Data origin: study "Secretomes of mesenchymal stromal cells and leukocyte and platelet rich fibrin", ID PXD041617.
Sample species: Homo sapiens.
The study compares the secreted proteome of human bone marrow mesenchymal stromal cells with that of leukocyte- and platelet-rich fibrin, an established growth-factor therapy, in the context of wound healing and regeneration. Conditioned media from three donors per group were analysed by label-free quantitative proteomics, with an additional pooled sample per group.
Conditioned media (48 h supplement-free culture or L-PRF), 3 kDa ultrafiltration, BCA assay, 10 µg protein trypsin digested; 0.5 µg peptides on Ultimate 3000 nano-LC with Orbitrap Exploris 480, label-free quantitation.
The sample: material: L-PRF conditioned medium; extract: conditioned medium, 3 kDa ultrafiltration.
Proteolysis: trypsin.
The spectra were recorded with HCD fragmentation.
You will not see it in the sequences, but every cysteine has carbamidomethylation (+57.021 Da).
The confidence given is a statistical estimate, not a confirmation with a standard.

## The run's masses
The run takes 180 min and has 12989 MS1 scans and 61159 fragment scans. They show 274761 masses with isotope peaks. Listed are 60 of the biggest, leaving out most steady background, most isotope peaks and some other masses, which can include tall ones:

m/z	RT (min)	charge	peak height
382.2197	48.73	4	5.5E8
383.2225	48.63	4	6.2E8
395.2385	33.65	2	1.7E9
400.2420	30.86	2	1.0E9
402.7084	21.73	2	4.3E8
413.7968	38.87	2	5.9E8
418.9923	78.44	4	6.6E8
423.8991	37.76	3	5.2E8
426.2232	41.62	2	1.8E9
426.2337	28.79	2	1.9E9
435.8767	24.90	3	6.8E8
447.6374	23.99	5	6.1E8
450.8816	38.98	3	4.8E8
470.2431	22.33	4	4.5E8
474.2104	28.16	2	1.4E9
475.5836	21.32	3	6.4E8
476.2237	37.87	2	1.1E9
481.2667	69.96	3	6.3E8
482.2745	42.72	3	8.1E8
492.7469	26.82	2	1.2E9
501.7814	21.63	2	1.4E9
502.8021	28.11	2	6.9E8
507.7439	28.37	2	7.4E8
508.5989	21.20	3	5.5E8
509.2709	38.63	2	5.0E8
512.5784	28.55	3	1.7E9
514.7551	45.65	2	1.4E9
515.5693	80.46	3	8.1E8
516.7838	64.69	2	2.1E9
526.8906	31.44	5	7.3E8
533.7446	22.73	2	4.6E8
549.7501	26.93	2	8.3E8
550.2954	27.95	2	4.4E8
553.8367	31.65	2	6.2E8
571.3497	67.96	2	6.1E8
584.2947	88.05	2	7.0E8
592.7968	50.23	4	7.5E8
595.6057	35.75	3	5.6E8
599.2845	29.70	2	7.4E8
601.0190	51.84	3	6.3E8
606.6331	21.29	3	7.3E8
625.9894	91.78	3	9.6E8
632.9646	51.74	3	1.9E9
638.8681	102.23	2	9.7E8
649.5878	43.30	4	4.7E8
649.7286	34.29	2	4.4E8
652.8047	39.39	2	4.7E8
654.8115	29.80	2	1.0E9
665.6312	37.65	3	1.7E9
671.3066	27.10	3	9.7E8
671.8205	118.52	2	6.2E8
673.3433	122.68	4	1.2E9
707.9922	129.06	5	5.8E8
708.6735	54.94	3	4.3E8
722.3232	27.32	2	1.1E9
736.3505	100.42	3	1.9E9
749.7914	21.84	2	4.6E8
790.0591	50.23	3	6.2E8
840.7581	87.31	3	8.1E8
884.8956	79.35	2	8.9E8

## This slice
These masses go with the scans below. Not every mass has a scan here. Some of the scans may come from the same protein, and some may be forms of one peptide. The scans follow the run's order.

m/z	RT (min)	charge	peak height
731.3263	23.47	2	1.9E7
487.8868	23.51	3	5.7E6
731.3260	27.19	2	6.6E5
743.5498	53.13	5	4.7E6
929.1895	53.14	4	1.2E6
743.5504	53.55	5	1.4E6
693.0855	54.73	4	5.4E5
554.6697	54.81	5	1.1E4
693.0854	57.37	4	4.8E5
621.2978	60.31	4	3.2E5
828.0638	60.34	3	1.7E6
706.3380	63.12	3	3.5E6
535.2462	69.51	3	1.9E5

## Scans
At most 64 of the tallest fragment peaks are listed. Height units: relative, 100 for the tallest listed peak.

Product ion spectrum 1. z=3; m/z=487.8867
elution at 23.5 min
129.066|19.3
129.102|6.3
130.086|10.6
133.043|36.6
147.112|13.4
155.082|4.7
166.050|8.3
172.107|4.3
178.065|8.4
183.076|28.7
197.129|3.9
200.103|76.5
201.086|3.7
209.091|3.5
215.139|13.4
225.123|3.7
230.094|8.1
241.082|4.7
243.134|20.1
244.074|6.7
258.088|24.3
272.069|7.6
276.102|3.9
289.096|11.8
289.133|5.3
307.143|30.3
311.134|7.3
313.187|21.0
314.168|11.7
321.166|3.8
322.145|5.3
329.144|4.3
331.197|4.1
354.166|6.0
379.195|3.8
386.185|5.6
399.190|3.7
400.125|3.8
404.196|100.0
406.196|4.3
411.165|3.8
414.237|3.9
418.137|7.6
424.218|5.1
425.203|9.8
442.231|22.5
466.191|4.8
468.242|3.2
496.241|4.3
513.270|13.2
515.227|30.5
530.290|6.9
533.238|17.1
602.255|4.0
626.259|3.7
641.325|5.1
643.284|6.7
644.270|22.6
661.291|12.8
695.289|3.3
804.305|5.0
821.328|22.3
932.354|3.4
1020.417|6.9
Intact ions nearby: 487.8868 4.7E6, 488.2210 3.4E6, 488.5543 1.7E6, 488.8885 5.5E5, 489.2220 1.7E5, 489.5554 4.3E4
Hits:
1. AQLEAQCQEPCK, probability 0.99
Fragment matches: 129.102 [y(1)-H2O], 130.086 [y(1)-NH3], 133.043 [immonium C(cam)], 147.112 [y(1)], 172.107 [a(2)], 183.076 [b(2)-NH3], 200.103 [b(2)], 201.086 [EA internal], 215.139 [LE-CO internal], 225.123 [LE-H2O internal], 230.094 [PC-CO internal], 243.134 [LE internal], 258.088 [PC internal], 289.096 [QC internal], 289.133 [y(2)-H2O], 307.143 [y(2)], 311.134 [EAQ-H2O internal], 313.187 [b(3)], 314.168 [LEA internal], 322.145 [y(5)-H2O^2+], 329.144 [EAQ internal], 386.185 [y(3)-H2O], 400.125 [CQE-H2O internal], 404.196 [y(3)], 411.165 [y(6)^2+], 414.237 [a(4)], 418.137 [CQE internal], 424.218 [b(4)-H2O], 425.203 [b(4)-NH3], 442.231 [b(4)], 466.191 [y(7)-H2O^2+], 496.241 [b(5)-NH3], 513.270 [b(5)], 515.227 [y(4)-H2O], 533.238 [y(4)], 641.325 [b(6)], 643.284 [y(5)-H2O], 644.270 [y(5)-NH3], 661.291 [y(5)], 804.305 [y(6)-NH3], 821.328 [y(6)], 932.354 [y(7)-NH3], 1020.417 [y(8)]

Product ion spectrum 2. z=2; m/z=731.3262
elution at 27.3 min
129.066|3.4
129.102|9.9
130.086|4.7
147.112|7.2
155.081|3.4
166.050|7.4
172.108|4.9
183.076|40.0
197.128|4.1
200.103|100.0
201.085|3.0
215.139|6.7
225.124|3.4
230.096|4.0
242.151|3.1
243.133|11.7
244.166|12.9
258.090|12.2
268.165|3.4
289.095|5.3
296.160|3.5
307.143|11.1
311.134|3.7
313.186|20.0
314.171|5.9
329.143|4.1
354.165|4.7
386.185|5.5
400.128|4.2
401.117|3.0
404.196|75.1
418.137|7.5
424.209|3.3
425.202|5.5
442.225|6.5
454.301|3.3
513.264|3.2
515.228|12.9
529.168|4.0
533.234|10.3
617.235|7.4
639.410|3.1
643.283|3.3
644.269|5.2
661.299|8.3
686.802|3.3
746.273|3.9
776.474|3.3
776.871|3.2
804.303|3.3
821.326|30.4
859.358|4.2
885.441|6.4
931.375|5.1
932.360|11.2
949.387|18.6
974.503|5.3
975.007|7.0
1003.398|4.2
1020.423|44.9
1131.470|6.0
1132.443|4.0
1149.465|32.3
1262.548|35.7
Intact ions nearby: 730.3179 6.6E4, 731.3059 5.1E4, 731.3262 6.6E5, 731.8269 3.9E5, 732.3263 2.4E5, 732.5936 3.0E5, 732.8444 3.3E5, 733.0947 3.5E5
The same neutral mass as scan 1, at another charge, but 4 min later. Shared peaks include scan 1's b(5), y(1), y(2), y(3), y(4), y(5), y(6) and y(8).
Hits:
1. AQLEAQCQEPCK, probability 0.99
Fragment matches: 129.102 [y(1)-H2O], 130.086 [y(1)-NH3], 147.112 [y(1)], 172.108 [a(2)], 183.076 [b(2)-NH3], 200.103 [b(2)], 201.085 [EA internal], 215.139 [LE-CO internal], 225.124 [LE-H2O internal], 230.096 [PC-CO internal], 242.151 [QL internal], 243.133 [LE internal], 258.090 [PC internal], 289.095 [QC internal], 296.160 [b(3)-NH3], 307.143 [y(2)], 311.134 [EAQ-H2O internal], 313.186 [b(3)], 314.171 [LEA internal], 329.143 [EAQ internal], 386.185 [y(3)-H2O], 400.128 [CQE-H2O internal], 404.196 [y(3)], 418.137 [CQE internal], 425.202 [b(4)-NH3], 442.225 [b(4)], 513.264 [b(5)], 515.228 [y(4)-H2O], 533.234 [y(4)], 643.283 [y(5)-H2O], 644.269 [y(5)-NH3], 661.299 [y(5)], 686.802 [y(11)-H2O^2+], 804.303 [y(6)-NH3], 821.326 [y(6)], 931.375 [y(7)-H2O], 932.360 [y(7)-NH3], 949.387 [y(7)], 1003.398 [y(8)-NH3], 1020.423 [y(8)], 1132.443 [y(9)-NH3], 1149.465 [y(9)], 1262.548 [y(10)]

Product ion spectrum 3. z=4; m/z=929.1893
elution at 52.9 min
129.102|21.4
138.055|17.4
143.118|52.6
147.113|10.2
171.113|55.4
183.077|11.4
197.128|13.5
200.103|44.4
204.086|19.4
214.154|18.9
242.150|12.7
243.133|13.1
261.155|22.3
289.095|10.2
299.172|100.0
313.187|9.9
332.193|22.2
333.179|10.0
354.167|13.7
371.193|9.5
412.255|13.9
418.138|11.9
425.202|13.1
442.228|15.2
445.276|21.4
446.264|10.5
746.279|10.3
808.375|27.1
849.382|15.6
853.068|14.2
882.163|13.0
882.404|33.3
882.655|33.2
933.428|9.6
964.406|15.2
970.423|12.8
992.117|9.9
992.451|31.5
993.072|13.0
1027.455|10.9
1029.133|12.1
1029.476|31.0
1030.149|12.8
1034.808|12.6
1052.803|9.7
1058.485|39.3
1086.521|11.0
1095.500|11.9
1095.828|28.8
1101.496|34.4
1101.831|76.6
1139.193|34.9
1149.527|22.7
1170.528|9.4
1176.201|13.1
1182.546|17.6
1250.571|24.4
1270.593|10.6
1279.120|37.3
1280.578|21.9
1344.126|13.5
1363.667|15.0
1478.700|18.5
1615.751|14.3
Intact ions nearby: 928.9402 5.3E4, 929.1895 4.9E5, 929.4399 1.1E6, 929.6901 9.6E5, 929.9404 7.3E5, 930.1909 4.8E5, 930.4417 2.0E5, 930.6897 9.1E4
Hits:
1. VAQLEAQCQEPCKDTVQIHDITGKDCQ(+0.98)DIANK, probability 0.80
2. VAQLEAQCQEPCKDTVQIHDITGKDCQDIAN(+0.98)K, probability 0.15
Positional isomers that this scan does not fully resolve.
Fragment matches (first sequence): 129.102 [y(1)-H2O], 143.118 [a(2)], 147.113 [y(1)], 171.113 [b(2)], 200.103 [AQ internal], 214.154 [QL-CO internal], 242.150 [QL internal], 243.133 [LE internal], 261.155 [y(2)], 289.095 [QC internal], 299.172 [b(3)], 313.187 [AQL internal], 332.193 [y(3)], 371.193 [QLE internal], 412.255 [b(4)], 418.138 [CQE internal], 442.228 [AQLE internal], 445.276 [y(4)], 808.375 [y(14)^2+], 849.382 [y(7)], 853.068 [y(22)^3+], 882.404 [b(8)-H2O], 964.406 [y(8)], 992.117 [y(25)^3+], 992.451 [y(25)^3+ isotope], 1034.808 [y(26)^3+], 1058.485 [y(27)^3+], 1086.521 [y(19)^2+], 1101.496 [y(28)^3+], 1101.831 [y(28)^3+ isotope], 1139.193 [y(29)^3+], 1149.527 [y(10)], 1250.571 [y(11)], 1270.593 [y(22)-NH3^2+], 1279.120 [y(22)^2+], 1363.667 [y(12)], 1478.700 [y(13)], 1615.751 [y(14)]

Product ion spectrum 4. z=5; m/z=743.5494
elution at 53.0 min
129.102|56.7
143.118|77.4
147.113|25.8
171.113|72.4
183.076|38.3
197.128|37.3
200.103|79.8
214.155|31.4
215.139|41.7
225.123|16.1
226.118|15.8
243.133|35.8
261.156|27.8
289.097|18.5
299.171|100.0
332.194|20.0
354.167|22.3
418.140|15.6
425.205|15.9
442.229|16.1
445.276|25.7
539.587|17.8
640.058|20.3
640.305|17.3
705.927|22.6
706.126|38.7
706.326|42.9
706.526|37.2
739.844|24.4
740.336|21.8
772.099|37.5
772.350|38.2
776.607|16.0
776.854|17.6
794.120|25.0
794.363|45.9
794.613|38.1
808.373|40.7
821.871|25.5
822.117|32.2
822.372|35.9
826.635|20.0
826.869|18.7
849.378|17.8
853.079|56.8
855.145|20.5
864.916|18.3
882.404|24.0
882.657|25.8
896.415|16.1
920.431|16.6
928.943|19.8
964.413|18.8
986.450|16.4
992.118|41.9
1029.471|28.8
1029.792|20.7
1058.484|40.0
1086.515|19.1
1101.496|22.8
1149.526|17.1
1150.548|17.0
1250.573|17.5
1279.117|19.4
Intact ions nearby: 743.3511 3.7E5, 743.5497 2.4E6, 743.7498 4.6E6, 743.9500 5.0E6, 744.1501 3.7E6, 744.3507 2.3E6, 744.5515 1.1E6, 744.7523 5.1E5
Hits:
1. VAQLEAQCQEPCKDTVQIHDITGKDCQ(+0.98)DIANK, probability 0.95
Fragment matches: 129.102 [y(1)-H2O], 143.118 [a(2)], 147.113 [y(1)], 171.113 [b(2)], 197.128 [IT-H2O internal], 200.103 [AQ internal], 215.139 [IT internal], 225.123 [LE-H2O internal], 243.133 [LE internal], 261.156 [y(2)], 289.097 [QC internal], 299.171 [b(3)], 332.194 [y(3)], 418.140 [CQE internal], 442.229 [AQLE internal], 445.276 [y(4)], 739.844 [y(13)^2+], 808.373 [y(14)^2+], 849.378 [y(7)], 853.079 [y(22)^3+], 864.916 [y(15)^2+], 920.431 [b(16)-H2O^2+], 928.943 [y(16)^2+], 964.413 [y(8)], 992.118 [y(25)^3+], 1058.484 [y(27)^3+], 1086.515 [y(19)^2+], 1101.496 [y(28)^3+], 1149.526 [y(10)], 1250.573 [y(11)], 1279.117 [y(22)^2+]

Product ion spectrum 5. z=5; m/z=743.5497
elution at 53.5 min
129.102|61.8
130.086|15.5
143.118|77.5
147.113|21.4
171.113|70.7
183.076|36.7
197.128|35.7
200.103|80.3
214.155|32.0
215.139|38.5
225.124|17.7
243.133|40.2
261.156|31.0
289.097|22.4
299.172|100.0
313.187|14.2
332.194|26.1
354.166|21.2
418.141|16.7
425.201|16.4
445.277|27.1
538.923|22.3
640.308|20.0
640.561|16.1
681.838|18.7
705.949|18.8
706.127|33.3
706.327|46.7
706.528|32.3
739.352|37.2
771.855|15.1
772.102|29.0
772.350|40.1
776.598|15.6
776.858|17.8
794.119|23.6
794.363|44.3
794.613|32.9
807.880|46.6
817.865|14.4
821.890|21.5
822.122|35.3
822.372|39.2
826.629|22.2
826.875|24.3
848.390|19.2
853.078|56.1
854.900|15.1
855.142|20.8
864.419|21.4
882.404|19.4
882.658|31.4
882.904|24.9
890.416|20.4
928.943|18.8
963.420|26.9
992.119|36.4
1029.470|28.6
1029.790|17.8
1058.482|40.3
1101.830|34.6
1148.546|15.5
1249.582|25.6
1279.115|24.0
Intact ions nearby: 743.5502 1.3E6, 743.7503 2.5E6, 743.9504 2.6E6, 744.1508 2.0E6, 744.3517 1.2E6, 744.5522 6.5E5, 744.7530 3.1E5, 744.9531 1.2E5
Same precursor as scan 4. A modification may sit on another residue here, which would move the fragments between the two sites. The peaks in common include that scan's y(2), y(3), y(4), y(16)^2+, y(22)^2+, y(22)^3+, y(25)^3+ and y(27)^3+.
Hits:
1. VAQLEAQCQEPCKDTVQ(+0.98)IHDITGKDCQDIANK, probability 0.70
2. VAQLEAQCQ(+0.98)EPCKDTVQIHDITGKDCQDIANK, probability 0.10
3. VAQLEAQ(+0.98)CQEPCKDTVQIHDITGKDCQDIANK, probability 0.10
Positional isomers that this scan does not fully resolve.
Fragment matches (first sequence): 129.102 [y(1)-H2O], 130.086 [y(1)-NH3], 143.118 [a(2)], 147.113 [y(1)], 171.113 [b(2)], 197.128 [IT-H2O internal], 200.103 [AQ internal], 215.139 [IT internal], 225.124 [LE-H2O internal], 243.133 [LE internal], 261.156 [y(2)], 289.097 [QC internal], 299.172 [b(3)], 313.187 [AQL internal], 332.194 [y(3)], 418.141 [CQE internal], 445.277 [y(4)], 538.923 [y(14)^3+], 681.838 [y(12)^2+], 739.352 [y(13)^2+], 771.855 [b(13)^2+], 807.880 [y(14)^2+], 848.390 [y(7)], 853.078 [y(22)^3+], 864.419 [y(15)^2+], 928.943 [y(16)^2+], 963.420 [y(8)], 992.119 [y(25)^3+], 1058.482 [y(27)^3+], 1148.546 [y(10)], 1249.582 [y(11)], 1279.115 [y(22)^2+]

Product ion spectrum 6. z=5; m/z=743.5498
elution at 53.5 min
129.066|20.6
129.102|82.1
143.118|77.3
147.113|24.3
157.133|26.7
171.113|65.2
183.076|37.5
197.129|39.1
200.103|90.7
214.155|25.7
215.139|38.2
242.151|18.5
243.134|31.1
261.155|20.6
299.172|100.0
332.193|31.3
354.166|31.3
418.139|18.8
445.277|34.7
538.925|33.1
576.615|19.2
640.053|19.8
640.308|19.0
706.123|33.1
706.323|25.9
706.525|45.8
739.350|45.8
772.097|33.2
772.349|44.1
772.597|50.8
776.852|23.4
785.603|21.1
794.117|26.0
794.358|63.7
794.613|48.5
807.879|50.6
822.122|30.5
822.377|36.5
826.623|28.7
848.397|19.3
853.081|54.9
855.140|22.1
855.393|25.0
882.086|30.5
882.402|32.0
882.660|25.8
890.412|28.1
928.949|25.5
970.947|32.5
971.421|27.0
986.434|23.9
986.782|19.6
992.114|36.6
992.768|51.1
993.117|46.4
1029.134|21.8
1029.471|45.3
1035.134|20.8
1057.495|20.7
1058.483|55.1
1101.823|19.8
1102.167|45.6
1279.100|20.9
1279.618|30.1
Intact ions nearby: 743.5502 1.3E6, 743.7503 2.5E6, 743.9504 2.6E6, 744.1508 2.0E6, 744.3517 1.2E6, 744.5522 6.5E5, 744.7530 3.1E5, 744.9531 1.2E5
Same precursor as scan 4. A modification may sit on another residue here, which would move the fragments between the two sites. Recurring here: that scan's y(2), y(3), y(4), y(16)^2+, y(22)^2+, y(22)^3+, y(25)^3+ and y(27)^3+.
Hits:
1. VAQLEAQCQEPCKDTVQ(+0.98)IHDITGKDCQDIANK, probability 0.70
2. VAQLEAQ(+0.98)CQEPCKDTVQIHDITGKDCQDIANK, probability 0.05
3. VAQLEAQCQ(+0.98)EPCKDTVQIHDITGKDCQDIANK, probability 0.05
4. other, probability 0.20
Positional isomers that this scan does not fully resolve.
Fragment matches (first sequence): 129.102 [y(1)-H2O], 143.118 [a(2)], 147.113 [y(1)], 171.113 [b(2)], 261.155 [y(2)], 299.172 [b(3)], 332.193 [y(3)], 418.139 [CQE internal], 445.277 [y(4)], 538.925 [y(14)^3+], 576.615 [y(15)^3+], 739.350 [y(13)^2+], 807.879 [y(14)^2+], 822.377 [b(21)^3+], 848.397 [y(7)], 853.081 [y(22)^3+], 882.402 [b(8)-H2O], 928.949 [y(16)^2+], 992.114 [y(25)^3+], 1058.483 [y(27)^3+], 1279.100 [y(22)^2+]

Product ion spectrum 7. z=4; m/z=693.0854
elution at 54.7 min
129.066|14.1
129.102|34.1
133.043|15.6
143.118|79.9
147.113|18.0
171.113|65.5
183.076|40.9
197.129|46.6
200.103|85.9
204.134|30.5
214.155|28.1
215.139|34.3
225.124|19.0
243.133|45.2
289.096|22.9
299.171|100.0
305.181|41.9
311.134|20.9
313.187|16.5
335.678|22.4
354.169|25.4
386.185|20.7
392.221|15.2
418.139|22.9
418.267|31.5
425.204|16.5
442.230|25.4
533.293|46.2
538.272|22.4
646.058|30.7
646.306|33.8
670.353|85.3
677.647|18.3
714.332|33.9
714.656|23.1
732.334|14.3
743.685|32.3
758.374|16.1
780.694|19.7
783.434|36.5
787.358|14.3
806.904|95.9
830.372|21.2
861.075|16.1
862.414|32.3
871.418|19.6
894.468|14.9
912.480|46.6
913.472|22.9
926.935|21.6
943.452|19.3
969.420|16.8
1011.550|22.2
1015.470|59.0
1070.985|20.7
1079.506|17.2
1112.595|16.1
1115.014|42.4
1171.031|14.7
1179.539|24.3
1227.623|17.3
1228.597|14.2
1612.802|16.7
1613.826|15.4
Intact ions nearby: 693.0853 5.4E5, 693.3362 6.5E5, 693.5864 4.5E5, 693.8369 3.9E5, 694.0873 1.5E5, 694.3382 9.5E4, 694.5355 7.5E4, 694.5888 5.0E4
Compared with scan 4, this peptide measures about 944.40 Da lighter. Recurring here: scan 4's b(2), b(3) and y(1). Shifted by that mass, divided by the ion's charge: that scan's y(22)^2+ to 806.904 (y(14)^2+ here), y(22)^3+ to 538.272 (y(14)^3+ here), y(27)^3+ to 743.685 (y(19)^3+ here).
Hits:
1. VAQLEAQCQEPCKDTVQ(+0.98)IHDITGK, probability 0.99
Fragment matches: 129.102 [y(1)-H2O], 133.043 [immonium C(cam)], 143.118 [a(2)], 147.113 [y(1)], 171.113 [b(2)], 197.129 [IT-H2O internal], 200.103 [AQ internal], 204.134 [y(2)], 215.139 [IT internal], 225.124 [LE-H2O internal], 243.133 [LE internal], 289.096 [QC internal], 299.171 [b(3)], 305.181 [y(3)], 313.187 [AQL internal], 335.678 [y(6)^2+], 386.185 [PCK internal], 392.221 [y(7)^2+], 418.139 [CQE internal], 418.267 [y(4)], 442.230 [AQLE internal], 533.293 [y(5)], 538.272 [y(14)^3+], 670.353 [y(6)], 743.685 [y(19)^3+], 758.374 [y(13)^2+], 783.434 [y(7)], 806.904 [y(14)^2+], 862.414 [y(15)-H2O^2+], 871.418 [y(15)^2+], 894.468 [y(8)-H2O], 912.480 [y(8)], 926.935 [y(16)-NH3^2+], 1011.550 [y(9)], 1015.470 [y(17)^2+], 1070.985 [y(18)-NH3^2+], 1079.506 [y(18)^2+], 1112.595 [y(10)], 1115.014 [y(19)^2+], 1171.031 [y(20)-NH3^2+], 1179.539 [y(20)^2+], 1227.623 [y(11)], 1612.802 [y(14)]

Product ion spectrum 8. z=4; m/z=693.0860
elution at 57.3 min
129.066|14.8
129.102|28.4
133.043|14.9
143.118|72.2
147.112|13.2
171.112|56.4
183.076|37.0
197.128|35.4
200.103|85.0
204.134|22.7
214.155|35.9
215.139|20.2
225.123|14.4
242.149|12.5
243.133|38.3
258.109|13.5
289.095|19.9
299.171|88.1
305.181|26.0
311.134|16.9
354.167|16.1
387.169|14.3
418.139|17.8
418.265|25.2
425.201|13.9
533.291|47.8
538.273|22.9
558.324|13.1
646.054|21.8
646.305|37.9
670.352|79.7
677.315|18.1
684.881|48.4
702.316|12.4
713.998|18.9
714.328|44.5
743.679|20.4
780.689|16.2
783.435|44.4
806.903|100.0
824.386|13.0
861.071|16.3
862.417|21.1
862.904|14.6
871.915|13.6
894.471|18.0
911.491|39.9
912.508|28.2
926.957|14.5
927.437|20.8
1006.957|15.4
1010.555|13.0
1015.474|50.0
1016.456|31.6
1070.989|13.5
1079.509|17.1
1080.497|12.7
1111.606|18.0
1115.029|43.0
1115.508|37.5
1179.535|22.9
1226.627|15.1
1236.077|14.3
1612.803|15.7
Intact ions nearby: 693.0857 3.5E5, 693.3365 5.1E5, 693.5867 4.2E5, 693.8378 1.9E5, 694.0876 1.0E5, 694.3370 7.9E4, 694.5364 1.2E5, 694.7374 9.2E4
Hits: not identified

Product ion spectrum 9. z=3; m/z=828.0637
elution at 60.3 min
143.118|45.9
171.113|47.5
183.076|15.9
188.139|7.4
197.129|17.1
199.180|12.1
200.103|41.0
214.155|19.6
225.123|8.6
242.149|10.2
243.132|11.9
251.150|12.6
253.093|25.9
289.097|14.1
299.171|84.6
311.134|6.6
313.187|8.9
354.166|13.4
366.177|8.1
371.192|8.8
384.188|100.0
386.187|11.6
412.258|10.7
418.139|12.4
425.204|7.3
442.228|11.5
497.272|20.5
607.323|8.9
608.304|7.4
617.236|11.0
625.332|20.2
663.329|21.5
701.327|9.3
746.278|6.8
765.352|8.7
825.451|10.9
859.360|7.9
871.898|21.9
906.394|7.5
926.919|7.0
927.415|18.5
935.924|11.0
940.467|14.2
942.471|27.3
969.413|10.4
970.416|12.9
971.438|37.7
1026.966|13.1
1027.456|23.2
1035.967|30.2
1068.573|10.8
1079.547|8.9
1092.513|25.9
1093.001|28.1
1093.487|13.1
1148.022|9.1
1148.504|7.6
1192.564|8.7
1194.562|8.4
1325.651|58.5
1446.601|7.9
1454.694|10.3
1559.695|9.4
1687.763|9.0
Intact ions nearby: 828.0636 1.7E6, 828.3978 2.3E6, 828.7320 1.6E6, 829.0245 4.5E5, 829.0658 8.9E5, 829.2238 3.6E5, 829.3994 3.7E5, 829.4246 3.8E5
Relative to scan 7, this peptide measures about 287.14 Da lighter. Shared peaks include that scan's b(2) and b(3). Shifted by that mass, divided by the ion's charge: that scan's y(8) to 625.332 (y(5) here), y(10) to 825.451 (y(7) here), y(11) to 940.467 (y(8) here), y(14) to 1325.651 (y(11) here), y(14)^2+ to 663.329 (y(11)^2+ here).
Hits:
1. VAQLEAQCQEPCKDTVQIHDI, probability 0.99
Fragment matches: 143.118 [a(2)], 171.113 [b(2)], 200.103 [AQ internal], 214.155 [QL-CO internal], 225.123 [LE-H2O internal], 242.149 [QL internal], 243.132 [LE internal], 251.150 [IH internal], 253.093 [HD internal], 289.097 [QC internal], 299.171 [b(3)], 313.187 [AQL internal], 366.177 [y(3)-H2O], 371.192 [QLE internal], 384.188 [y(3)], 386.187 [PCK internal], 412.258 [b(4)], 418.139 [CQE internal], 442.228 [AQLE internal], 497.272 [y(4)], 607.323 [y(5)-H2O], 608.304 [y(5)-NH3], 625.332 [y(5)], 663.329 [y(11)^2+], 701.327 [PCKDTV internal], 825.451 [y(7)], 871.898 [y(14)^2+], 926.919 [y(15)-H2O^2+], 927.415 [y(15)-NH3^2+], 935.924 [y(15)^2+], 940.467 [y(8)], 971.438 [y(16)^2+], 1026.966 [y(17)-H2O^2+], 1027.456 [y(17)-NH3^2+], 1035.967 [y(17)^2+], 1068.573 [y(9)], 1092.513 [y(18)^2+], 1148.022 [y(19)-NH3^2+], 1325.651 [y(11)], 1454.694 [y(12)]

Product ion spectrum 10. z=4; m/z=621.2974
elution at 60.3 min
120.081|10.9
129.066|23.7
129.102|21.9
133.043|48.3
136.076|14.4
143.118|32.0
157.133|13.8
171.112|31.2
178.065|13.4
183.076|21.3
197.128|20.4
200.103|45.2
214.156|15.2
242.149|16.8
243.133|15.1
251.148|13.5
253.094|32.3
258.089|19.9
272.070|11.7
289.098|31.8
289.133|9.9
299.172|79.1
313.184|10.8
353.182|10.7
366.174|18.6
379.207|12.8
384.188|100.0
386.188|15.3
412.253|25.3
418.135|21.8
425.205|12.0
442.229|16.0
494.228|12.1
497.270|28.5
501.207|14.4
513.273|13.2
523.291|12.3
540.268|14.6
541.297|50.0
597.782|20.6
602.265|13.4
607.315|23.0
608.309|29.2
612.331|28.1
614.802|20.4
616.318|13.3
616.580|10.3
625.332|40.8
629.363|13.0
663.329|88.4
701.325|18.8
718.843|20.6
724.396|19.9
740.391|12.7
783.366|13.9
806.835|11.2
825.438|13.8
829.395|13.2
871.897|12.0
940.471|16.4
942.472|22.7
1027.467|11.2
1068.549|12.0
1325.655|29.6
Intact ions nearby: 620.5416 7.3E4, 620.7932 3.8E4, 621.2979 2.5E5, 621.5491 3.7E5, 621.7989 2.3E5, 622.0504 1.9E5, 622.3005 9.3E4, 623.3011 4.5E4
The same neutral mass as scan 9, at another charge and at about the same time. The peaks in common include scan 9's y(4), y(5), y(7), y(8), y(9), y(11), y(11)^2+ and y(14)^2+.
Hits:
1. VAQLEAQCQEPCKDTVQIHDI, probability 0.99
Fragment matches: 133.043 [immonium C(cam)], 143.118 [a(2)], 171.112 [b(2)], 200.103 [AQ internal], 214.156 [QL-CO internal], 242.149 [QL internal], 243.133 [LE internal], 251.148 [IH internal], 253.094 [HD internal], 258.089 [PC internal], 289.098 [QC internal], 289.133 [CK internal], 299.172 [b(3)], 313.184 [AQL internal], 366.174 [y(3)-H2O], 379.207 [QIH internal], 384.188 [y(3)], 386.188 [PCK internal], 412.253 [b(4)], 418.135 [CQE internal], 442.229 [AQLE internal], 497.270 [y(4)], 523.291 [b(5)-H2O], 541.297 [b(5)], 607.315 [y(5)-H2O], 608.309 [y(5)-NH3], 612.331 [b(6)], 614.802 [y(10)^2+], 625.332 [y(5)], 663.329 [y(11)^2+], 701.325 [PCKDTV internal], 718.843 [y(12)-H2O^2+], 724.396 [y(6)], 740.391 [b(7)], 783.366 [y(13)-NH3^2+], 825.438 [y(7)], 871.897 [y(14)^2+], 940.471 [y(8)], 1027.467 [y(17)-NH3^2+], 1068.549 [y(9)], 1325.655 [y(11)]

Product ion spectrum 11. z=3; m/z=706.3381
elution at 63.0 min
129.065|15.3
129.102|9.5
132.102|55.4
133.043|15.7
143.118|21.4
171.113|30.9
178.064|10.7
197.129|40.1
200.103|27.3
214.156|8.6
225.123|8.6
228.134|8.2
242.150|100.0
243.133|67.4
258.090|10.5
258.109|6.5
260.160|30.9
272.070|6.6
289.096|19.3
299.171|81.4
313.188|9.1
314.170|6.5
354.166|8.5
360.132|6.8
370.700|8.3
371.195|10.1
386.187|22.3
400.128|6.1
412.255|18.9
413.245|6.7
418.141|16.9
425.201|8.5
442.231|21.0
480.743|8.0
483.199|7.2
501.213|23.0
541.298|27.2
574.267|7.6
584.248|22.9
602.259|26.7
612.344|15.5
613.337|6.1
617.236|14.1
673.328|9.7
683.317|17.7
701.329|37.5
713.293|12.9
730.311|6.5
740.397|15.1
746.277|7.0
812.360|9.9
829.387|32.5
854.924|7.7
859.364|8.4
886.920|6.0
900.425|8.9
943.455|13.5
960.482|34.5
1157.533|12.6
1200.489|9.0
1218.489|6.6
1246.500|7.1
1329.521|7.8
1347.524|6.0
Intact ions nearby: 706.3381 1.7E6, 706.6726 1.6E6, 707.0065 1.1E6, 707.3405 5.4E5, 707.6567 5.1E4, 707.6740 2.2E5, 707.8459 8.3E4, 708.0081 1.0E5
Against scan 10, the neutral mass is about 365.17 Da lighter. Shared peaks include that scan's b(2), b(3), b(4), b(5) and b(7). Shifted by that mass, divided by the ion's charge: that scan's y(4) to 132.102 (y(1) here), y(5) to 260.160 (y(2) here), y(11) to 960.482 (y(8) here), y(11)^2+ to 480.743 (y(8)^2+ here).
Hits:
1. VAQLEAQCQEPCKDTVQI, probability 0.99
Fragment matches: 132.102 [y(1)], 133.043 [immonium C(cam)], 143.118 [a(2)], 171.113 [b(2)], 242.150 [y(2)-H2O], 243.133 [y(2)-NH3], 260.160 [y(2)], 299.171 [b(3)], 313.188 [AQL internal], 314.170 [LEA internal], 360.132 [AQC internal], 371.195 [QLE internal], 386.187 [PCK internal], 400.128 [CQE-H2O internal], 412.255 [b(4)], 418.141 [CQE internal], 442.231 [AQLE internal], 480.743 [y(8)^2+], 501.213 [PCKD internal], 541.298 [b(5)], 602.259 [PCKDT internal], 701.329 [PCKDTV internal], 740.397 [b(7)], 900.425 [b(8)], 943.455 [y(8)-NH3], 960.482 [y(8)], 1157.533 [b(10)]

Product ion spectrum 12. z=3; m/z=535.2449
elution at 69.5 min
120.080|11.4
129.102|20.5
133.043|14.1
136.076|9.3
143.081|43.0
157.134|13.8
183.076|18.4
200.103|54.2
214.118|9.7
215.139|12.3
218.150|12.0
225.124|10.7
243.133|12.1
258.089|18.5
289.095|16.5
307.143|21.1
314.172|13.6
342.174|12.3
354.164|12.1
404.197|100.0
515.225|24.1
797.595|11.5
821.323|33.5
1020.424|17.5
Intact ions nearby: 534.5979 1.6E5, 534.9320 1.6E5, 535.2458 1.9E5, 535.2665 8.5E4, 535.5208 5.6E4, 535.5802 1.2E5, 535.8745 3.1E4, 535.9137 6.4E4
Relative to scan 1, this peptide measures about 142.07 Da heavier. The peaks in common include scan 1's y(2), y(3), y(6) and y(8). Moved by the same mass: that scan's b(2) to 342.174 (b(3) here).
Hits:
1. (+43.01)-VAQLEAQCQEPCK, probability 0.85
2. other, probability 0.15
Fragment matches: 129.102 [y(1)-H2O], 133.043 [immonium C(cam)], 143.081 [b(1)], 200.103 [AQ internal], 214.118 [b(2)], 215.139 [LE-CO internal], 225.124 [LE-H2O internal], 243.133 [LE internal], 258.089 [PC internal], 289.095 [QC internal], 307.143 [y(2)], 314.172 [LEA internal], 342.174 [b(3)], 404.197 [y(3)], 515.225 [y(4)-H2O], 821.323 [y(6)], 1020.424 [y(8)]

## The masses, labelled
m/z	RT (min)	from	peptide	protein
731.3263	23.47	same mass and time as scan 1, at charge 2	AQLEAQCQEPCK	FGG
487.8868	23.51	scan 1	AQLEAQCQEPCK	FGG
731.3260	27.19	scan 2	AQLEAQCQEPCK	FGG
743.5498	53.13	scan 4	VAQLEAQCQEPCKDTVQIHDITGKDCQ(+0.98)DIANK	FGG
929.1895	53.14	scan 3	VAQLEAQCQEPCKDTVQIHDITGKDCQ(+0.98)DIANK (site uncertain)	FGG
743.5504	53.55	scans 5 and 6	VAQLEAQCQEPCKDTVQ(+0.98)IHDITGKDCQDIANK (site uncertain)	FGG
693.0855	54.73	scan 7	VAQLEAQCQEPCKDTVQ(+0.98)IHDITGK	FGG
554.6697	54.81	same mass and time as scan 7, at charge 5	VAQLEAQCQEPCKDTVQ(+0.98)IHDITGK	FGG
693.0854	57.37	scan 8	unknown	-
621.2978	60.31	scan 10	VAQLEAQCQEPCKDTVQIHDI	FGG
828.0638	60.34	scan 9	VAQLEAQCQEPCKDTVQIHDI	FGG
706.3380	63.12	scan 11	VAQLEAQCQEPCKDTVQI	FGG
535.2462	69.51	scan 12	(+43.01)-VAQLEAQCQEPCK	FGG

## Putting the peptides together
- Scans 1, 2, 3, 4, 5, 6, 7, 9, 10, 11 and 12: 6 peptides of Fibrinogen gamma chain (FGG, P02679). These scans cover residues 154-185 of its 453 residues.